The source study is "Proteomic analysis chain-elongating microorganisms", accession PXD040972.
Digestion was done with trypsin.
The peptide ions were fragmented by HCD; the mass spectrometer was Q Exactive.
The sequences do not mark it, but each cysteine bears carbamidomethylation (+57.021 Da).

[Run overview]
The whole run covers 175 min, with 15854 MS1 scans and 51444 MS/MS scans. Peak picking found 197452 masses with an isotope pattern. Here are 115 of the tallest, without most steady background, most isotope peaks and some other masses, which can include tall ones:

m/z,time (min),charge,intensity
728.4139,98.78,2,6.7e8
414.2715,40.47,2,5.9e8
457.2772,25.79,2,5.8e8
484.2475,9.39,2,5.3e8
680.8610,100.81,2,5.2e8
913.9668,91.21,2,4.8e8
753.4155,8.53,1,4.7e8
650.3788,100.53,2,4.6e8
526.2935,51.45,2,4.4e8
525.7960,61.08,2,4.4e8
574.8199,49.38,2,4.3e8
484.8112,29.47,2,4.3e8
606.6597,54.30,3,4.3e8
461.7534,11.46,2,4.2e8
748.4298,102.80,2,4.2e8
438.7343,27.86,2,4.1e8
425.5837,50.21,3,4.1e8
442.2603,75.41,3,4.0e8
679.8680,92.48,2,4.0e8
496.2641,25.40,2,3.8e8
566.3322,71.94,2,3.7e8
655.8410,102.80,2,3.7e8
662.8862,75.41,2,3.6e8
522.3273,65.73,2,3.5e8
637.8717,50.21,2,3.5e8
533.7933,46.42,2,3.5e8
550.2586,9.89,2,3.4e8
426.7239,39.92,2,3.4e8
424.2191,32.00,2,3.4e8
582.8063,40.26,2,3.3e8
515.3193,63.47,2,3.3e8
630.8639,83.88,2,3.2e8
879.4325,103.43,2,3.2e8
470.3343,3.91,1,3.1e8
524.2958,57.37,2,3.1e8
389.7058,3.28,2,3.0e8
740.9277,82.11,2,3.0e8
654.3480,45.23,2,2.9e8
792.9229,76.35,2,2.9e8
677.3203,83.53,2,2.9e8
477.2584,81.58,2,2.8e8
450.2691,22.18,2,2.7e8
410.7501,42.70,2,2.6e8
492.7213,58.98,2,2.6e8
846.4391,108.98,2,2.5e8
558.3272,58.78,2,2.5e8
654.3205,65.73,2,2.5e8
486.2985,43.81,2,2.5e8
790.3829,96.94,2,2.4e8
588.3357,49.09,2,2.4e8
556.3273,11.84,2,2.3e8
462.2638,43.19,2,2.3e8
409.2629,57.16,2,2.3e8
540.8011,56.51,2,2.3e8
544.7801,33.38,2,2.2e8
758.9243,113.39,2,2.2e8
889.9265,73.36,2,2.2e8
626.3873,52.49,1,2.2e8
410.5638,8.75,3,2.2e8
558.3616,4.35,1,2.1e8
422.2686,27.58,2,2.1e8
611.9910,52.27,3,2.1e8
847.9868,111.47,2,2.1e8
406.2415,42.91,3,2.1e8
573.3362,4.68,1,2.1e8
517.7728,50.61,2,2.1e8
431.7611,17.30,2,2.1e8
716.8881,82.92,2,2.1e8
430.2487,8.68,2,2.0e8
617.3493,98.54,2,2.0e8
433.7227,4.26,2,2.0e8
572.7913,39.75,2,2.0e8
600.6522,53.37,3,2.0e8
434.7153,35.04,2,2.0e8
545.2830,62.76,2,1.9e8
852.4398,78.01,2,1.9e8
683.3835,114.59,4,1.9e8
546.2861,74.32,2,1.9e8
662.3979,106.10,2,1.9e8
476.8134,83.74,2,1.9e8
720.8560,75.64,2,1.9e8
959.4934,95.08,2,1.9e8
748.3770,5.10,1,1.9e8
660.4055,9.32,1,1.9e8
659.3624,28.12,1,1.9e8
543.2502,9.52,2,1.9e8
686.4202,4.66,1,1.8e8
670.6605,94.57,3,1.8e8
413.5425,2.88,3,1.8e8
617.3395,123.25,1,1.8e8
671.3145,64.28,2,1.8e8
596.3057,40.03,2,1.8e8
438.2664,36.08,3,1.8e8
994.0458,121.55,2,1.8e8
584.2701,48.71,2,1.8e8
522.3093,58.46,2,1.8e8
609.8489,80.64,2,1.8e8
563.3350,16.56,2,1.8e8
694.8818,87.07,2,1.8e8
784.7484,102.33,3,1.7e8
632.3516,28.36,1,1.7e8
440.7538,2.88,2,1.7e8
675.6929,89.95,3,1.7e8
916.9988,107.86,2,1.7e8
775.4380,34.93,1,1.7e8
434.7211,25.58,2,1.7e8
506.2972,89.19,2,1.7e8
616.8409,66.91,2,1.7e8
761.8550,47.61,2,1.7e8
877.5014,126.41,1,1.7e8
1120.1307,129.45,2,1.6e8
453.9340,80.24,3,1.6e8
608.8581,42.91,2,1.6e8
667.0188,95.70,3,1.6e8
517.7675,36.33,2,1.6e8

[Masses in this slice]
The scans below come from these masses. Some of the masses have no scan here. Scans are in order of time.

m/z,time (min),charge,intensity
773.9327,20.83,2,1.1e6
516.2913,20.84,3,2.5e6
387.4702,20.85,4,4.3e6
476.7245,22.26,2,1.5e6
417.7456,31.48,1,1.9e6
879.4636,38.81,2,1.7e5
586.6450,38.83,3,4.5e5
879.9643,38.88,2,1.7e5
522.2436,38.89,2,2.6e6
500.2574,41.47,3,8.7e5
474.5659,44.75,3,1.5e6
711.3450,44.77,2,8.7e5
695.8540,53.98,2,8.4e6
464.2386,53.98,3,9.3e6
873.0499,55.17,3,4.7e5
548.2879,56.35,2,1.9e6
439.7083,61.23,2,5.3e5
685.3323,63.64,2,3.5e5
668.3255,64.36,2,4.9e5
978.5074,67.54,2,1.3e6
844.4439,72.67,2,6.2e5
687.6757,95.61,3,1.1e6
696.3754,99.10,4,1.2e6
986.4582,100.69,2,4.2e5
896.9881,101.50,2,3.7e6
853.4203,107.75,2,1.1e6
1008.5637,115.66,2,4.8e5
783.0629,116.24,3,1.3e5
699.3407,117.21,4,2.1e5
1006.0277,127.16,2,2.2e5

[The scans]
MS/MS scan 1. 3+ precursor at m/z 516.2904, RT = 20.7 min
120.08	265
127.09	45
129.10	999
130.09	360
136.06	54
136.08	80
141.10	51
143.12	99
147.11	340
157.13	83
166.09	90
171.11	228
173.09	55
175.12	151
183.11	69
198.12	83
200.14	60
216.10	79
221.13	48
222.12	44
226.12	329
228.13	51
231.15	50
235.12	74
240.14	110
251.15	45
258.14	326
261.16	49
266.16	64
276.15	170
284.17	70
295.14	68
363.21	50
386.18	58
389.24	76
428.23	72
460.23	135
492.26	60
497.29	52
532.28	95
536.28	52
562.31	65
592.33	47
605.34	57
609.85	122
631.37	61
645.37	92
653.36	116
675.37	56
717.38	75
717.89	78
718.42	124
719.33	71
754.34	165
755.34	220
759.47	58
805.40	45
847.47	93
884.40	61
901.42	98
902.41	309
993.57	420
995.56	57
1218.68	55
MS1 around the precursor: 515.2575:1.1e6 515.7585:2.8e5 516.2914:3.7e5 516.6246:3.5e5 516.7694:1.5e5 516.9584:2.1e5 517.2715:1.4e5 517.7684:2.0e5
Peptide call: IGASPQPHKEILEK [near certain]
Annotation: 129.10 y(1)-H2O, 993.57 y(8), 130.09 y(1)-NH3, 147.11 y(1), 258.14 y(2)-H2O, 171.11 b(2), 276.15 y(2), 460.23 internal PQPH, 609.85 y(10)^2+, 653.36 y(11)^2+, 143.12 a(2), 216.10 internal GAS, 389.24 y(3), 717.38 y(13)^2+, 631.37 y(5), 492.26 internal PHKE, 759.47 y(6), 605.34 internal PHKEI, 1218.68 y(10), 497.29 y(8)^2+, 536.28 b(6)-H2O, 363.21 internal PHK

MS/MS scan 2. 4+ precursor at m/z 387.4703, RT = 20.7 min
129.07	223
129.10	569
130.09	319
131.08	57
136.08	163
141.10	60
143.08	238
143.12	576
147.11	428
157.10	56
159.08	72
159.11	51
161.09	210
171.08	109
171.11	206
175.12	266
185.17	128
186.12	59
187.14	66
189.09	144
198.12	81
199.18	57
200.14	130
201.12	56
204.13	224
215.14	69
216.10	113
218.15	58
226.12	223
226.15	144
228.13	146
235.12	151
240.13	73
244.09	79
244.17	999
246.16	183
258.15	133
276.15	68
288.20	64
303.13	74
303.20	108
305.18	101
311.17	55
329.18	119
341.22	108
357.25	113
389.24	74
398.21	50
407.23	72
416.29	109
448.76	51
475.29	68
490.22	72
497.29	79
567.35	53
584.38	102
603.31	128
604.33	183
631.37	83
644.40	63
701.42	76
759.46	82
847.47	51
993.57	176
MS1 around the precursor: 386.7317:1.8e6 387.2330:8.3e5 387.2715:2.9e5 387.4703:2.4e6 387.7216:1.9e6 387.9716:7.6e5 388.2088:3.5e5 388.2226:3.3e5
Same neutral mass as scan 1, at another charge and at about the same time. Shared peaks include that scan's b(2), y(1), y(2), y(3), y(5), y(6), y(8) and y(8)^2+.
Peptide call: IGASPQPHKEILEK [near certain]
Annotation: 143.12 a(2), 129.10 y(1)-H2O, 147.11 y(1), 130.09 y(1)-NH3, 171.11 b(2), 993.57 y(8), 258.15 y(2)-H2O, 329.18 b(4), 216.10 internal GAS, 631.37 y(5), 759.46 y(6), 497.29 y(8)^2+, 389.24 y(3), 276.15 y(2), 311.17 b(4)-H2O, 448.76 y(7)^2+

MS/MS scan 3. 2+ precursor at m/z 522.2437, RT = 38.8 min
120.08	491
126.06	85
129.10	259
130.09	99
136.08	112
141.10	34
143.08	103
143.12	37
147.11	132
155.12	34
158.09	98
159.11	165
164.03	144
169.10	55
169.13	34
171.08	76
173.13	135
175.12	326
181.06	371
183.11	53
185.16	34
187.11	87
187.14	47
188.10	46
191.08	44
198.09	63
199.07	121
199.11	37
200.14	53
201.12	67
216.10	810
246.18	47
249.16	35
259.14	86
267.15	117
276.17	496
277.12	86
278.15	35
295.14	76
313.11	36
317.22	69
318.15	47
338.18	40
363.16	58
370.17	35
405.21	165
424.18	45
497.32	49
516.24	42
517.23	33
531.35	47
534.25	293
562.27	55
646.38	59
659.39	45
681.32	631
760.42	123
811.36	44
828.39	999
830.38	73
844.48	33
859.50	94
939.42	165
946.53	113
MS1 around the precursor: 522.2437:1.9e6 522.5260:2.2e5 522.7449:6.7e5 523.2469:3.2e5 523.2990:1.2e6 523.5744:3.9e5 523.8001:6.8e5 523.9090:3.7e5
Peptide call: SQFFEETR [near certain]
Annotation: 828.39 y(6), 216.10 b(2), 681.32 y(5), 276.17 y(2), 120.08 imm. F, 175.12 y(1), 534.25 y(4), 939.42 y(7)-NH3, 405.21 y(3), 199.07 b(2)-NH3, 267.15 internal FF-CO, 158.09 y(1)-NH3, 259.14 y(2)-NH3, 277.12 internal FE, 295.14 internal FF, 198.09 b(2)-H2O, 363.16 b(3), 188.10 a(2), 424.18 internal FFE, 811.36 y(6)-NH3, 516.24 y(4)-H2O, 517.23 y(4)-NH3

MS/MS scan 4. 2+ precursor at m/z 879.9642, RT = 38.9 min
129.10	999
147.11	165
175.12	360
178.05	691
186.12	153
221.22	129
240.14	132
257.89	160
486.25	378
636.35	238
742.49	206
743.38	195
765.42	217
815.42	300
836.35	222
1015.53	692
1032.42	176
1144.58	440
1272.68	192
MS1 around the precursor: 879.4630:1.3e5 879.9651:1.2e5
Peptide call: LDKEKEHEIYNAIR with an M+1 precursor [very likely]
Annotation: 1015.53 y(8), 1144.58 y(9), 486.25 b(4), 175.12 y(1), 636.35 y(5), 765.42 y(12)^2+, 743.38 b(6), 1272.68 y(10)

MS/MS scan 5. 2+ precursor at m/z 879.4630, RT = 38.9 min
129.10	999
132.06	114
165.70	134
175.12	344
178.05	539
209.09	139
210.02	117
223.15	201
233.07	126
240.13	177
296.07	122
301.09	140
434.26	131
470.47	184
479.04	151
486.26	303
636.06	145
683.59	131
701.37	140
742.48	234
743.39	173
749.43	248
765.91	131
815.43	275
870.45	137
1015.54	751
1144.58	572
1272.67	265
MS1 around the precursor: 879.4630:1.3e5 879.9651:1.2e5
Peptide call: LDKEKEHEIYNAIR [very likely]
Annotation: 1015.54 y(8), 1144.58 y(9), 175.12 y(1), 486.26 b(4), 1272.67 y(10), 749.43 y(6), 743.39 b(6), 701.37 y(11)^2+, 870.45 parent-H2O^2+

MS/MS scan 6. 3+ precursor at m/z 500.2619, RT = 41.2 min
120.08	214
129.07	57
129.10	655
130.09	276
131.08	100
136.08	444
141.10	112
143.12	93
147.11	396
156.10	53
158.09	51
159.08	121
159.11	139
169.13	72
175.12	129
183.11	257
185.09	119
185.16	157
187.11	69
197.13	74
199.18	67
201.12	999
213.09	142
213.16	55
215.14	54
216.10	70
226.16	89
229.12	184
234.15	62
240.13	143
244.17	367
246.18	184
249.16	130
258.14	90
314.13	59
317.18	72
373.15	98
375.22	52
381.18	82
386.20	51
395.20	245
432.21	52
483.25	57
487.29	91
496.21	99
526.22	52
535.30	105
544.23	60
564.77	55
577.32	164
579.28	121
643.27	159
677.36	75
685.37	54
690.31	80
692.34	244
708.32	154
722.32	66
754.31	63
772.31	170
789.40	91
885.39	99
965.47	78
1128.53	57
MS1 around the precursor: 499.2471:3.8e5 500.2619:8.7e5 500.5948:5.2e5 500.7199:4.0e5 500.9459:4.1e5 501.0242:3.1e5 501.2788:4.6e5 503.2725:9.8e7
Peptide call: ASVLYNQDNHLPK [near certain]
Annotation: 129.10 y(1)-H2O, 136.08 imm. Y, 147.11 y(1), 244.17 y(2), 130.09 y(1)-NH3, 240.13 b(3)-H2O, 159.08 b(2), 131.08 a(2), 258.14 b(3), 226.16 y(2)-H2O, 965.47 y(8), 1128.53 y(9), 483.25 y(8)^2+, 564.77 y(9)^2+

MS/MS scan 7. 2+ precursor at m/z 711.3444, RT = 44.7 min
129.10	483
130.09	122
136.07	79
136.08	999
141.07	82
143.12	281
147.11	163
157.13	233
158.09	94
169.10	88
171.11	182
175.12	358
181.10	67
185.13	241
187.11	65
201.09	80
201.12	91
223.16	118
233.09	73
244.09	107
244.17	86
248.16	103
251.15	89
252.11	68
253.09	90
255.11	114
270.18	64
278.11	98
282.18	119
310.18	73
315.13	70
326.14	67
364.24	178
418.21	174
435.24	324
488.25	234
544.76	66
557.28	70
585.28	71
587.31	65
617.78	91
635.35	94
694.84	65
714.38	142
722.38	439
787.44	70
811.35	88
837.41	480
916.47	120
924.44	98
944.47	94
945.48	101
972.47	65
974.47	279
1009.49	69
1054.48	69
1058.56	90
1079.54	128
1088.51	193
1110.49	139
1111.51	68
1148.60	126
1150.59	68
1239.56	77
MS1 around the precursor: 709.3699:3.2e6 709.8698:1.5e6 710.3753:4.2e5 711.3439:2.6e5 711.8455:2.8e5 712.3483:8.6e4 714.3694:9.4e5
Peptide call: GLYNHDSSLPYR [near certain]
Annotation: 136.08 imm. Y, 837.41 y(7), 722.38 y(6), 175.12 y(1), 435.24 y(3), 143.12 a(2), 974.47 y(8), 1088.51 y(9), 171.11 b(2), 418.21 y(3)-NH3, 278.11 internal YN, 158.09 y(1)-NH3, 635.35 y(5), 201.12 internal SL, 617.78 y(10)-NH3^2+, 253.09 internal HD, 585.28 b(5), 557.28 a(5), 252.11 internal NH, 544.76 y(9)^2+

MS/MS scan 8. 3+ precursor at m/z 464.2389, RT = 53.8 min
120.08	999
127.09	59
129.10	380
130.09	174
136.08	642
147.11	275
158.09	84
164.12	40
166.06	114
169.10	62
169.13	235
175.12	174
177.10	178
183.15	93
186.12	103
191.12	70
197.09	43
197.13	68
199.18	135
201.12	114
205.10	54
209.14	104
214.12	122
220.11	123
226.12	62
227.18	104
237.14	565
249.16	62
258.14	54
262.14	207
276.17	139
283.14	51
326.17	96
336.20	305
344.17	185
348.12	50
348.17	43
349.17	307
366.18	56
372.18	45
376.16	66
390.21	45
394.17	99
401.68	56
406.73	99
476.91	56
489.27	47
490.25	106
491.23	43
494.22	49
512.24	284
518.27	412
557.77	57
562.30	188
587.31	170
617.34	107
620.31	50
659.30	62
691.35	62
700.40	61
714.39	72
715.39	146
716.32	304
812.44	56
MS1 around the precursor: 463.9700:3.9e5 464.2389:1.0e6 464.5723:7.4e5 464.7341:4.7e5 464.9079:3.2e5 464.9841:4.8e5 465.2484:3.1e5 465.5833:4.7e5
Peptide call: VHVEPIGFYSDK [near certain]
Annotation: 120.08 imm. F, 136.08 imm. Y, 237.14 b(2), 129.10 y(1)-H2O, 349.17 y(3), 336.20 b(3), 716.32 y(6), 512.24 y(4), 147.11 y(1), 262.14 y(2), 562.30 b(5), 177.10 internal GF-CO, 130.09 y(1)-NH3, 209.14 a(2), 326.17 internal VEP, 714.39 b(7)-H2O, 659.30 y(5), 366.18 internal HVE, 205.10 internal GF, 494.22 y(4)-H2O, 348.17 internal HVE-H2O

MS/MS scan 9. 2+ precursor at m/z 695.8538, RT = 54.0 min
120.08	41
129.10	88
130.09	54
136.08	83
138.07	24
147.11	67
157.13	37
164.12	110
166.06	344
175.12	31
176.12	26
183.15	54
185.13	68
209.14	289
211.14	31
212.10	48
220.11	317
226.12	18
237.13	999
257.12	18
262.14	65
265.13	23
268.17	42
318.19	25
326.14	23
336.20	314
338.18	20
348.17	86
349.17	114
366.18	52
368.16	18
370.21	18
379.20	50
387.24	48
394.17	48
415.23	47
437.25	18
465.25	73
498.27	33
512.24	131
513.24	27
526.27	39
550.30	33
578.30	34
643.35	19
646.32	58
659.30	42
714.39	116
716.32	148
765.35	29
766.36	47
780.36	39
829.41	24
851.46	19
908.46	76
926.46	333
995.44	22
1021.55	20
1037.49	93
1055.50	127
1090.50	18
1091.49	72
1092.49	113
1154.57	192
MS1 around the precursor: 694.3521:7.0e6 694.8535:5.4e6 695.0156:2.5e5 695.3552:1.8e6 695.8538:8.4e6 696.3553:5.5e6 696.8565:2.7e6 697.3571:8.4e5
The same neutral mass as scan 8, at another charge and at about the same time. The peaks in common include that scan's b(2), b(3), y(1), y(2), y(3), y(4), y(5) and y(6).
Peptide call: VHVEPIGFYSDK [near certain]
Annotation: 237.13 b(2), 926.46 y(8), 336.20 b(3), 209.14 a(2), 1154.57 y(10), 716.32 y(6), 512.24 y(4), 1055.50 y(9), 714.39 b(7)-H2O, 349.17 y(3), 1037.49 y(9)-H2O, 129.10 y(1)-H2O, 348.17 internal HVE-H2O, 136.08 imm. Y, 465.25 b(4), 147.11 y(1), 262.14 y(2), 646.32 y(11)^2+, 130.09 y(1)-NH3, 183.15 internal PI-CO, 366.18 internal HVE, 415.23 internal PIGF, 659.30 y(5), 268.17 internal PIG, 120.08 imm. F, 578.30 internal PIGFY, 211.14 internal PI, 318.19 b(3)-H2O, 829.41 y(7), 368.16 internal GFY, 437.25 a(4)

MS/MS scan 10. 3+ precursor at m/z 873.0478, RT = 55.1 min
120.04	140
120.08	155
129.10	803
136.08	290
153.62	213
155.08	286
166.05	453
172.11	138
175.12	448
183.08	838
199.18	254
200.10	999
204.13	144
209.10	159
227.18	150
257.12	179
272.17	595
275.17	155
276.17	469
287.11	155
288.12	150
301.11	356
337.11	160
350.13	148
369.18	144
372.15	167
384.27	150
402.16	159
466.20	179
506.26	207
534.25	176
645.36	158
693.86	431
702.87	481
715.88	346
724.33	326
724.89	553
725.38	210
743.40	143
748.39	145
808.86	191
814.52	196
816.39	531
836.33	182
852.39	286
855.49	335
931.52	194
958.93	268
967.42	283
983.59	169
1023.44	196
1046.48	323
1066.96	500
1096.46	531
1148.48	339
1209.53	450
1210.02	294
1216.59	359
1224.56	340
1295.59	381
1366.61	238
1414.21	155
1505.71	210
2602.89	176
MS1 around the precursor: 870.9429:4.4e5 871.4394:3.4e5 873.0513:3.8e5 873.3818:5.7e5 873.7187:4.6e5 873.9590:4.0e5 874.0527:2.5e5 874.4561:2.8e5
Peptide call: AQGDLSENADYSAAKEDQSMTETR [near certain]
Annotation: 200.10 b(2), 183.08 b(2)-NH3, 1096.46 y(9), 1066.96 y(19)^2+, 276.17 y(2), 1209.53 y(22)^2+, 175.12 y(1), 1295.59 y(11), 301.11 internal QGD, 1224.56 y(10), 724.33 y(6), 136.08 imm. Y, 852.39 y(7), 967.42 y(8), 958.93 y(17)^2+, 1366.61 y(12), 506.26 y(4), 1023.44 y(18)^2+, 808.86 y(14)^2+, 257.12 b(3), 372.15 b(4), 402.16 internal SENA, 350.13 internal ADY, 172.11 a(2)

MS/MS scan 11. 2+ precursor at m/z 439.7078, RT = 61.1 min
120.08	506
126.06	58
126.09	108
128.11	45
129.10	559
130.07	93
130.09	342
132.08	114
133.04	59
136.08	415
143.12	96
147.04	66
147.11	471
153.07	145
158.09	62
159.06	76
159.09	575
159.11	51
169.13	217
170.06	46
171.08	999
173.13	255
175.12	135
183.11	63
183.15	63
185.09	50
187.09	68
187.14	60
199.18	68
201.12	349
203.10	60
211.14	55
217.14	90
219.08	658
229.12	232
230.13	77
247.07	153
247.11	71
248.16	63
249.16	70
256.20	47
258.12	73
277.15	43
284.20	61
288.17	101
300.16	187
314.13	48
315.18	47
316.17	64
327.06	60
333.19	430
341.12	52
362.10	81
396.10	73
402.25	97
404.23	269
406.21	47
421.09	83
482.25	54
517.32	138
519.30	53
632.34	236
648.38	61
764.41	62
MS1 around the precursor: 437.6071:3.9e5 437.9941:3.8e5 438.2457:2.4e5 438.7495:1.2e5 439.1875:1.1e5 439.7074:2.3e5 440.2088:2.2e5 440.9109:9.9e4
Peptide call: DMDIAWK [near certain]
Annotation: 219.08 a(2), 159.09 imm. W, 129.10 y(1)-H2O, 147.11 y(1), 333.19 y(2), 130.09 y(1)-NH3, 404.23 y(3), 632.34 y(5), 300.16 internal DIA, 247.07 b(2), 517.32 y(4), 362.10 b(3), 316.17 y(2)-NH3, 315.18 y(2)-H2O

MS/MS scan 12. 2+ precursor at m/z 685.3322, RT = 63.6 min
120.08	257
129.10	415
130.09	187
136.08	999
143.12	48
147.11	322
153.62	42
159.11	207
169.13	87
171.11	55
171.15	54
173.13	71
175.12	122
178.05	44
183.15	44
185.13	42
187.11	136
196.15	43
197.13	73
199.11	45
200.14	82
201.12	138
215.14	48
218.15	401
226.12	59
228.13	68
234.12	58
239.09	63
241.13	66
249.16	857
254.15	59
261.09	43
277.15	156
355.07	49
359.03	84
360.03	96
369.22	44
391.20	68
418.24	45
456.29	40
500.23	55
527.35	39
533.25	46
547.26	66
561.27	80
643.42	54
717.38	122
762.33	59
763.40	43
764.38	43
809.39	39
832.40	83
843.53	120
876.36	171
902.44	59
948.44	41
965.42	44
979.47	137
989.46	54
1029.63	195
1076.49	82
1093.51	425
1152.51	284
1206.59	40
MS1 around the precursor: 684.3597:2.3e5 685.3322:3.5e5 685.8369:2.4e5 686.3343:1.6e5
Peptide call: YINFDRPMDAK [near certain]
Annotation: 136.08 imm. Y, 249.16 a(2), 1093.51 y(9), 129.10 y(1)-H2O, 218.15 y(2), 147.11 y(1), 1152.51 b(9), 120.08 imm. F, 130.09 y(1)-NH3, 277.15 b(2), 201.12 y(2)-NH3, 979.47 y(8), 717.38 y(6), 832.40 y(7), 200.14 y(2)-H2O, 1076.49 y(9)-NH3, 561.27 y(5), 228.13 internal IN, 391.20 b(3), 547.26 y(9)^2+, 500.23 internal DRPM, 533.25 internal NFDR, 1206.59 y(10), 809.39 b(6)

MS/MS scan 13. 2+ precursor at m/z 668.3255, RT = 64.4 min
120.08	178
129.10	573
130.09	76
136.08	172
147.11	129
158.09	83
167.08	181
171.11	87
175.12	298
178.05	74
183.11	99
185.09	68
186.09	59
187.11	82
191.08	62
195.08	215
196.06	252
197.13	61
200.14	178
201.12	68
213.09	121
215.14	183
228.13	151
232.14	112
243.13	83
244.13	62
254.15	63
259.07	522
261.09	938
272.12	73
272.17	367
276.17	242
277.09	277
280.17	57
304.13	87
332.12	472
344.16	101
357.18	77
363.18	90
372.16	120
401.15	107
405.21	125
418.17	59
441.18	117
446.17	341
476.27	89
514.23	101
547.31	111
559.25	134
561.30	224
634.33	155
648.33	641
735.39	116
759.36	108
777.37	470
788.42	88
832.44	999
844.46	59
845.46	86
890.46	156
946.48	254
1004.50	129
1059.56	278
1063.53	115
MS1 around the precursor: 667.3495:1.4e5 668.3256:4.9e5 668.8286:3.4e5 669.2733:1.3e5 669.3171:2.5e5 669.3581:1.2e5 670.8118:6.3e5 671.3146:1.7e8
Peptide call: EM[+15.9949]LNPTSAIMGR [near certain]
Annotation: 832.44 y(8), 259.07 b(2)-H2O, 175.12 y(1), 1059.56 y(10), 277.09 b(2), 946.48 y(9), 634.33 y(6), 213.09 b(2)-CH4SO, 372.16 b(3)-H2O, 735.39 y(7), 232.14 y(2), 363.18 y(3), 476.27 y(4), 158.09 y(1)-NH3, 357.18 internal PTSA

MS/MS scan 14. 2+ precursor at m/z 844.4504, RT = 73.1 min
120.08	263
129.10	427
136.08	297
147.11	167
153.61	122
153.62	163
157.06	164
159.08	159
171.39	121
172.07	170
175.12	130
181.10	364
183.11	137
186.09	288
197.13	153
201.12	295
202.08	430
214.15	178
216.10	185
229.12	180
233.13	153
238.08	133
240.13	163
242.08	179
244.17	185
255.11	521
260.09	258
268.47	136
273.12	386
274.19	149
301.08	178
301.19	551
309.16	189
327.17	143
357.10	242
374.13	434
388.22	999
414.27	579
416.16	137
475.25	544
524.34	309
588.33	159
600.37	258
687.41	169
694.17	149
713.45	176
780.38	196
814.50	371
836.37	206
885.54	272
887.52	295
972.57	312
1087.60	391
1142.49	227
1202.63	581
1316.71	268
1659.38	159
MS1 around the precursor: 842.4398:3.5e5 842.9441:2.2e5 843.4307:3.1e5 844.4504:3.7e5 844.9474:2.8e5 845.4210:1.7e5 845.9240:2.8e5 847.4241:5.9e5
Peptide call: GNTVSENVSLVISPGSK [near certain]
Annotation: 388.22 y(4), 475.25 y(5), 255.11 b(3)-H2O, 129.10 y(1)-H2O, 273.12 b(3), 887.52 y(9), 1316.71 y(13), 172.07 b(2), 687.41 y(7), 147.11 y(1), 588.33 y(6)

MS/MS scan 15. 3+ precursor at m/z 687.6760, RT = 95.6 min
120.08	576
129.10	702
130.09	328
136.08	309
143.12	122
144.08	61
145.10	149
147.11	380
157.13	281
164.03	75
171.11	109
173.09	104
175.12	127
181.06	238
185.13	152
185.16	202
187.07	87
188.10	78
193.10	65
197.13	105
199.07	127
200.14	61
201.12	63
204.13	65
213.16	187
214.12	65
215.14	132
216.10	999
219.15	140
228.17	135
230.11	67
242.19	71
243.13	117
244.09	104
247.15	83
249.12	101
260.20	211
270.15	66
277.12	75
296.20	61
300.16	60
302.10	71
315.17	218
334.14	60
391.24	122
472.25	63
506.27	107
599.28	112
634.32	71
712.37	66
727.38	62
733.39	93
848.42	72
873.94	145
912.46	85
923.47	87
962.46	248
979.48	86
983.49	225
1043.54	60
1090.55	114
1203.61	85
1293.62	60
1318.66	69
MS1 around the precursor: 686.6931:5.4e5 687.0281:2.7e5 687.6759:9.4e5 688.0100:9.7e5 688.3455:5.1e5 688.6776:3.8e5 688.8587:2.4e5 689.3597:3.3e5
Peptide call: SQVLEGEDLKNDVQDMIK [near certain]
Annotation: 216.10 b(2), 129.10 y(1)-H2O, 147.11 y(1), 130.09 y(1)-NH3, 962.46 y(8), 315.17 b(3), 260.20 y(2), 873.94 y(15)^2+, 199.07 b(2)-NH3, 391.24 y(3), 1090.55 y(9), 506.27 y(4), 733.39 y(6), 923.47 y(16)^2+, 188.10 a(2), 848.42 y(7), 242.19 y(2)-H2O, 634.32 y(5), 302.10 internal GED, 1318.66 y(11), 300.16 internal LEG

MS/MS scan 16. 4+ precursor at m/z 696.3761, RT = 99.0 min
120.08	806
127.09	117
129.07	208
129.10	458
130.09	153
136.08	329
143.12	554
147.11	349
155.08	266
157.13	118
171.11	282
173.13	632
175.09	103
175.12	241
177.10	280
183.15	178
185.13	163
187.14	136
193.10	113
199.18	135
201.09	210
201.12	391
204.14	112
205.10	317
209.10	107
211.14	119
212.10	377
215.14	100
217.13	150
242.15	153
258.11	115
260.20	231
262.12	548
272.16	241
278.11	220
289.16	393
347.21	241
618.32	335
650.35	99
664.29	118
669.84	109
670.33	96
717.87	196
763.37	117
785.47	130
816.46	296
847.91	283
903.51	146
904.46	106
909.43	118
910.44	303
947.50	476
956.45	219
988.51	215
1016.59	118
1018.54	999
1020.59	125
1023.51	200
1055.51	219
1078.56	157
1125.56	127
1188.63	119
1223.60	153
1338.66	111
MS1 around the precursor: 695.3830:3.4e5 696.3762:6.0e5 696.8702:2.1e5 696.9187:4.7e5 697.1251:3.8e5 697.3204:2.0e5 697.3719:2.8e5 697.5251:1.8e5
Peptide call: none found

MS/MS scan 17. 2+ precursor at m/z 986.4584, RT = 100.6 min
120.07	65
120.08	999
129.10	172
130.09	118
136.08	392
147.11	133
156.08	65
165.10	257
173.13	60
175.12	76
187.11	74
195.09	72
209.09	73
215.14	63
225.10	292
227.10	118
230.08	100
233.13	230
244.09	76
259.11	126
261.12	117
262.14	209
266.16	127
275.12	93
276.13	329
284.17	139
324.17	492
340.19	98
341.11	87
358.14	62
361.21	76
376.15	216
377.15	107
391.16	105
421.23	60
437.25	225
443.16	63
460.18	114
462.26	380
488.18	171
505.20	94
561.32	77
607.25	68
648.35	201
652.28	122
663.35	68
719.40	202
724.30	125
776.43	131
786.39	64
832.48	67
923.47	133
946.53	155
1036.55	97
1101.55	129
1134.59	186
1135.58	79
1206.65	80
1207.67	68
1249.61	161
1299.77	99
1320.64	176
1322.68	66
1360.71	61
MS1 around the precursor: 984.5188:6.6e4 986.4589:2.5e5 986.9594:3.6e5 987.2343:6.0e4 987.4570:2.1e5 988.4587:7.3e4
Peptide call: FQDNFADGMNIASVTVDK [near certain]
Annotation: 120.08 imm. F, 462.26 y(4), 276.13 b(2), 262.14 y(2), 719.40 y(7), 648.35 y(6), 1134.59 y(11), 1320.64 y(13), 129.10 y(1)-H2O, 488.18 b(4)-NH3, 1249.61 y(12), 946.53 y(9), 147.11 y(1), 259.11 b(2)-NH3, 652.28 b(5), 130.09 y(1)-NH3, 377.15 internal DNF, 391.16 b(3), 230.08 internal DN, 505.20 b(4), 561.32 y(5), 244.09 internal QD, 361.21 y(3), 187.11 internal SV, 832.48 y(8), 358.14 internal QDN

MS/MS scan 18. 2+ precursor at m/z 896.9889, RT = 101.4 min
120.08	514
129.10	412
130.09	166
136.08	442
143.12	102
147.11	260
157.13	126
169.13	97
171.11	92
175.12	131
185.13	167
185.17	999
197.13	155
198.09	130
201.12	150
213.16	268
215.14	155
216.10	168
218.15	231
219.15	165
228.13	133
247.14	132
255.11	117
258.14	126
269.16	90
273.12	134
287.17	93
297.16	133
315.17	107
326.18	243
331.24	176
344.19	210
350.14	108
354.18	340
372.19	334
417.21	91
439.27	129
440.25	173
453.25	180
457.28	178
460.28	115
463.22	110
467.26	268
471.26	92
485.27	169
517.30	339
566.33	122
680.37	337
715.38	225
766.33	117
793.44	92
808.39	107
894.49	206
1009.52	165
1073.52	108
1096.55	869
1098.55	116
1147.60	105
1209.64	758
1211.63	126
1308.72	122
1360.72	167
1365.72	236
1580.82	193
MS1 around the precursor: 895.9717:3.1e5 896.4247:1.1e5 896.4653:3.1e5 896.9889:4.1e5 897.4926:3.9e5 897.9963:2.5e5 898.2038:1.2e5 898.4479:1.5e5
Peptide call: VIGGTGVISDTLYGEIAK [near certain]
Annotation: 185.17 a(2), 1096.55 y(10), 1209.64 y(11), 136.08 imm. Y, 129.10 y(1)-H2O, 517.30 y(5), 680.37 y(6), 213.16 b(2), 467.26 b(6)-H2O, 147.11 y(1), 1365.72 y(13), 218.15 y(2), 894.49 y(8), 1580.82 y(16), 457.28 a(6), 331.24 y(3), 485.27 b(6), 216.10 internal GGT, 185.13 internal IA, 130.09 y(1)-NH3, 1009.52 y(9), 215.14 internal TL, 197.13 internal TL-H2O, 201.12 y(2)-NH3, 273.12 internal GGTG, 228.13 internal IGG, 198.09 internal GGT-H2O, 258.14 internal TGV, 157.13 internal IA-CO, 566.33 b(7)-H2O, 1308.72 y(12), 460.28 y(4), 463.22 internal LYGE, 350.14 internal YGE, 315.17 internal GTGV, 143.12 internal IG-CO, 171.11 internal IG, 793.44 y(7)

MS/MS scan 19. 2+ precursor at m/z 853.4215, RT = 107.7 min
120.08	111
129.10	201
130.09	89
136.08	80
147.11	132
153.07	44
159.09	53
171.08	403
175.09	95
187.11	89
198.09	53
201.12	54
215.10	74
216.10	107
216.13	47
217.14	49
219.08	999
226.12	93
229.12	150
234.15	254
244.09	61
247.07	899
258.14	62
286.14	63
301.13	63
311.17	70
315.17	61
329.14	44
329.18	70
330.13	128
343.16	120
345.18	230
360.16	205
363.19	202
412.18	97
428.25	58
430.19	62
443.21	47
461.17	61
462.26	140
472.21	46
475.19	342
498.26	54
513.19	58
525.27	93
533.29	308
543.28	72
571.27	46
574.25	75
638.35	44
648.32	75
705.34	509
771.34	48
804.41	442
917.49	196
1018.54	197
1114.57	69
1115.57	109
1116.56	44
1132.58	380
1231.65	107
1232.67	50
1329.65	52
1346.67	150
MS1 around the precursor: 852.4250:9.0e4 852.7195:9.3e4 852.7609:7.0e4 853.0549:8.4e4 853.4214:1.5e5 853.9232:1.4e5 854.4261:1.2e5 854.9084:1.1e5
Peptide call: DMIDVNTIVGDAVESK [near certain]
Annotation: 219.08 a(2), 247.07 b(2), 705.34 y(7), 804.41 y(8), 1132.58 y(11), 475.19 b(4), 533.29 y(5), 234.15 y(2), 345.18 y(3)-H2O, 360.16 b(3), 363.19 y(3), 129.10 y(1)-H2O, 1018.54 y(10), 917.49 y(9), 1346.67 y(13), 229.12 internal ID, 462.26 y(4), 147.11 y(1), 343.16 internal VGDA, 1231.65 y(12), 216.10 internal NT, 187.11 internal DV-CO, 130.09 y(1)-NH3, 648.32 y(6), 215.10 internal DV, 311.17 internal NTI-H2O, 329.18 internal NTI, 1114.57 y(11)-H2O, 286.14 internal DAV, 430.19 internal DVNT, 315.17 internal VNT, 244.09 internal GDA, 428.25 internal VNTI, 201.12 internal ID-CO, 198.09 internal NT-H2O, 1329.65 y(13)-NH3, 771.34 b(7)-H2O, 216.13 y(2)-H2O, 329.14 internal DVN

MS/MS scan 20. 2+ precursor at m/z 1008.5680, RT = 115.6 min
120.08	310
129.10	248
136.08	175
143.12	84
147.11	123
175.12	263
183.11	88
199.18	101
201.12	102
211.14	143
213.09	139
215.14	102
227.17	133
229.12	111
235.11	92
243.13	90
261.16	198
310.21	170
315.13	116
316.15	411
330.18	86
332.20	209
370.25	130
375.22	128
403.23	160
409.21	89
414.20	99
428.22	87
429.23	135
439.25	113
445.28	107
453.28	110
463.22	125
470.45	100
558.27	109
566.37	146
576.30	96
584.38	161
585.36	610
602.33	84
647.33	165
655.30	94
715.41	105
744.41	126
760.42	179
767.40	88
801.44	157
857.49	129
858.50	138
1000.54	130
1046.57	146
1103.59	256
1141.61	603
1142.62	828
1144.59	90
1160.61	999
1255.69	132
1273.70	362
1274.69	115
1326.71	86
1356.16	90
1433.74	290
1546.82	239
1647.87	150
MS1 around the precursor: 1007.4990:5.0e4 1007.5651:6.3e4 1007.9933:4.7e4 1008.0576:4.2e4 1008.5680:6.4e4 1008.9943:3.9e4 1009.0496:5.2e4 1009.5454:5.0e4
Peptide call: SDLIFLALPSGVSEPIVEK with an M+2 precursor [near certain]
Annotation: 1142.62 y(11) 13C, 585.36 y(5), 1141.61 y(11), 316.15 b(3), 120.08 imm. F, 129.10 y(1)-H2O, 332.20 internal FLA, 760.42 b(7), 310.21 internal PIV, 801.44 y(7), 429.23 b(4), 375.22 y(3), 147.11 y(1), 439.25 internal EPIV, 445.28 internal IFLA, 576.30 b(5), 428.22 internal PSGVS

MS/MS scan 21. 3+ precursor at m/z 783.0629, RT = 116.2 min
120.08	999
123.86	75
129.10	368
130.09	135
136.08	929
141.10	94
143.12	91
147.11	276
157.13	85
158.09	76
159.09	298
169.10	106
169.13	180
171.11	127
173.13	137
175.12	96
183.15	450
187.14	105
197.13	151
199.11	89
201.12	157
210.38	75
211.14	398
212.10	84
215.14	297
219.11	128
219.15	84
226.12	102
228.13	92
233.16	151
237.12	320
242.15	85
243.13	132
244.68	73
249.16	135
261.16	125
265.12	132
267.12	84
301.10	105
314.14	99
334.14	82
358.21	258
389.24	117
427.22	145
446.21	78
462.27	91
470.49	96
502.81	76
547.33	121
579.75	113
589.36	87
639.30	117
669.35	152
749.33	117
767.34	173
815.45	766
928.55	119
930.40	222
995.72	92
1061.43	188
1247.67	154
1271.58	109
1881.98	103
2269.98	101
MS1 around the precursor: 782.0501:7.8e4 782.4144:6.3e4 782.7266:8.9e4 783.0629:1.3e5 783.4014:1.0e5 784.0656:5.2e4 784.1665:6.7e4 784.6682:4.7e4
Peptide call: ETGHENVYMPLFIPESLLEK with an M+1 precursor [near certain]
Annotation: 120.08 imm. F, 136.08 imm. Y, 815.45 y(7), 129.10 y(1)-H2O, 147.11 y(1), 358.21 internal PLF, 930.40 b(8), 1061.43 b(9), 767.34 b(7), 669.35 internal PESLLE, 427.22 internal IPES, 130.09 y(1)-NH3, 928.55 y(8), 749.33 b(7)-H2O, 389.24 y(3), 579.75 b(10)^2+, 1271.58 b(11), 314.14 internal PES, 589.36 y(5)

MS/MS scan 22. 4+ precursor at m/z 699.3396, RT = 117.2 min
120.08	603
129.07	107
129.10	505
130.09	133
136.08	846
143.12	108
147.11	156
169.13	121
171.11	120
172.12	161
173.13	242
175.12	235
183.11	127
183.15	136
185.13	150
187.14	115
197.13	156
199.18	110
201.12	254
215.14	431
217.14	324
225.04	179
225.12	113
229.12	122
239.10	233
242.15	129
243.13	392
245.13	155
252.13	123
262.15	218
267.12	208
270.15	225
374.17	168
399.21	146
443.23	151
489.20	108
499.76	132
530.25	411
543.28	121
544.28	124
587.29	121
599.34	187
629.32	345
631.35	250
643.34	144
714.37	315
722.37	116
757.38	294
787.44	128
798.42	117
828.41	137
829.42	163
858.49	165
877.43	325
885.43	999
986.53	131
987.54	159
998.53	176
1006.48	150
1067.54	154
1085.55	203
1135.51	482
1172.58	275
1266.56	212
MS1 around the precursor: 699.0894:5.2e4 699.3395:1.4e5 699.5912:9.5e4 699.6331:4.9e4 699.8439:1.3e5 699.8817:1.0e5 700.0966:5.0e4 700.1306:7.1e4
Peptide call: KLDEIDYEEMLELSSLGAQVMHSR with an M+1 precursor [near certain]
Annotation: 885.43 y(8), 136.08 imm. Y, 1135.51 b(9), 215.14 internal EI-CO, 530.25 y(4), 243.13 internal EI, 629.32 y(5), 877.43 b(7), 217.14 internal ML-CO, 714.37 b(6), 757.38 y(6), 1172.58 y(11), 201.12 internal LS, 173.13 internal LS-CO, 175.12 y(1), 262.15 y(2), 1266.56 b(10), 1085.55 y(10), 599.34 b(5), 998.53 y(9), 374.17 internal EML, 245.13 internal ML, 1067.54 y(10)-H2O, 443.23 y(8)^2+, 1006.48 b(8), 399.21 y(3), 643.34 y(12)^2+, 828.41 y(7), 499.76 y(9)^2+, 242.15 internal LGA, 183.11 internal LS-H2O, 229.12 internal LD, 543.28 y(10)^2+, 171.11 internal LG, 225.12 internal EI-H2O, 143.12 internal LG-CO, 129.07 internal GA

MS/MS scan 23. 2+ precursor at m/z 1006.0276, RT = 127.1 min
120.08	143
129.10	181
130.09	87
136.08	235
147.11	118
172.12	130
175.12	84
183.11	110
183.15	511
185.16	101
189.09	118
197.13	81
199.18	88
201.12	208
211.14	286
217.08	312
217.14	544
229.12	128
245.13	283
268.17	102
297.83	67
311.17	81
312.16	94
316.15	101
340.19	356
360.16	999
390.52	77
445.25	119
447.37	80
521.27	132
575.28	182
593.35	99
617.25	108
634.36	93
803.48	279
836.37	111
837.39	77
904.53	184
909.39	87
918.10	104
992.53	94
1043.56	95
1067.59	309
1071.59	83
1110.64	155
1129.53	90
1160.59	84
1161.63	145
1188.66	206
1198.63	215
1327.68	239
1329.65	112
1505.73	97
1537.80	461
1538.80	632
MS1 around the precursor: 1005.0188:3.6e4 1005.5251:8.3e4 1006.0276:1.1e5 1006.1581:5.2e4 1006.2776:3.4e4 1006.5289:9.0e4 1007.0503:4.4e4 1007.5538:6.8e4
Peptide call: MLDIPIEMYTPIFAISR with an M+1 precursor [near certain]
Annotation: 360.16 b(3), 1538.80 y(13) 13C, 217.14 a(2), 1537.80 y(13), 340.19 internal PIE, 1067.59 y(9), 245.13 b(2), 803.48 y(7), 1327.68 y(11), 136.08 imm. Y, 1198.63 y(10), 904.53 y(8), 120.08 imm. F, 593.35 y(5), 175.12 y(1)

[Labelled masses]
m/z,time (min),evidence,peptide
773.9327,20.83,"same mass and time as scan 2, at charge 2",IGASPQPHKEILEK
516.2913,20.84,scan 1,IGASPQPHKEILEK
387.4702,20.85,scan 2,IGASPQPHKEILEK
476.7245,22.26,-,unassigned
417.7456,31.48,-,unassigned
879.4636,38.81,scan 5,LDKEKEHEIYNAIR
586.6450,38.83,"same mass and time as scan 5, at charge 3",LDKEKEHEIYNAIR
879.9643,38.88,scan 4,LDKEKEHEIYNAIR with an M+1 precursor
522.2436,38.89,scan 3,SQFFEETR
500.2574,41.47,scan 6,ASVLYNQDNHLPK
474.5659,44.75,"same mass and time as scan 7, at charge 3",GLYNHDSSLPYR
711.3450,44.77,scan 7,GLYNHDSSLPYR
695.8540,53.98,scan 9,VHVEPIGFYSDK
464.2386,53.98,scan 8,VHVEPIGFYSDK
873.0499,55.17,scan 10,AQGDLSENADYSAAKEDQSMTETR
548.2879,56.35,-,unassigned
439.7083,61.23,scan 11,DMDIAWK
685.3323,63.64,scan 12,YINFDRPMDAK
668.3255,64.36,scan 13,EM[+15.9949]LNPTSAIMGR
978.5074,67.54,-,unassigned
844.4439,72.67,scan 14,GNTVSENVSLVISPGSK
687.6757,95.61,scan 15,SQVLEGEDLKNDVQDMIK
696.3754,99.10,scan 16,unassigned
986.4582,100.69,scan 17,FQDNFADGMNIASVTVDK
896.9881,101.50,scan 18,VIGGTGVISDTLYGEIAK
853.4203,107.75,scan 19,DMIDVNTIVGDAVESK
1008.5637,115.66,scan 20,SDLIFLALPSGVSEPIVEK with an M+2 precursor
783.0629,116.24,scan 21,ETGHENVYMPLFIPESLLEK with an M+1 precursor
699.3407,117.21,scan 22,KLDEIDYEEMLELSSLGAQVMHSR with an M+1 precursor
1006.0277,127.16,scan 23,MLDIPIEMYTPIFAISR with an M+1 precursor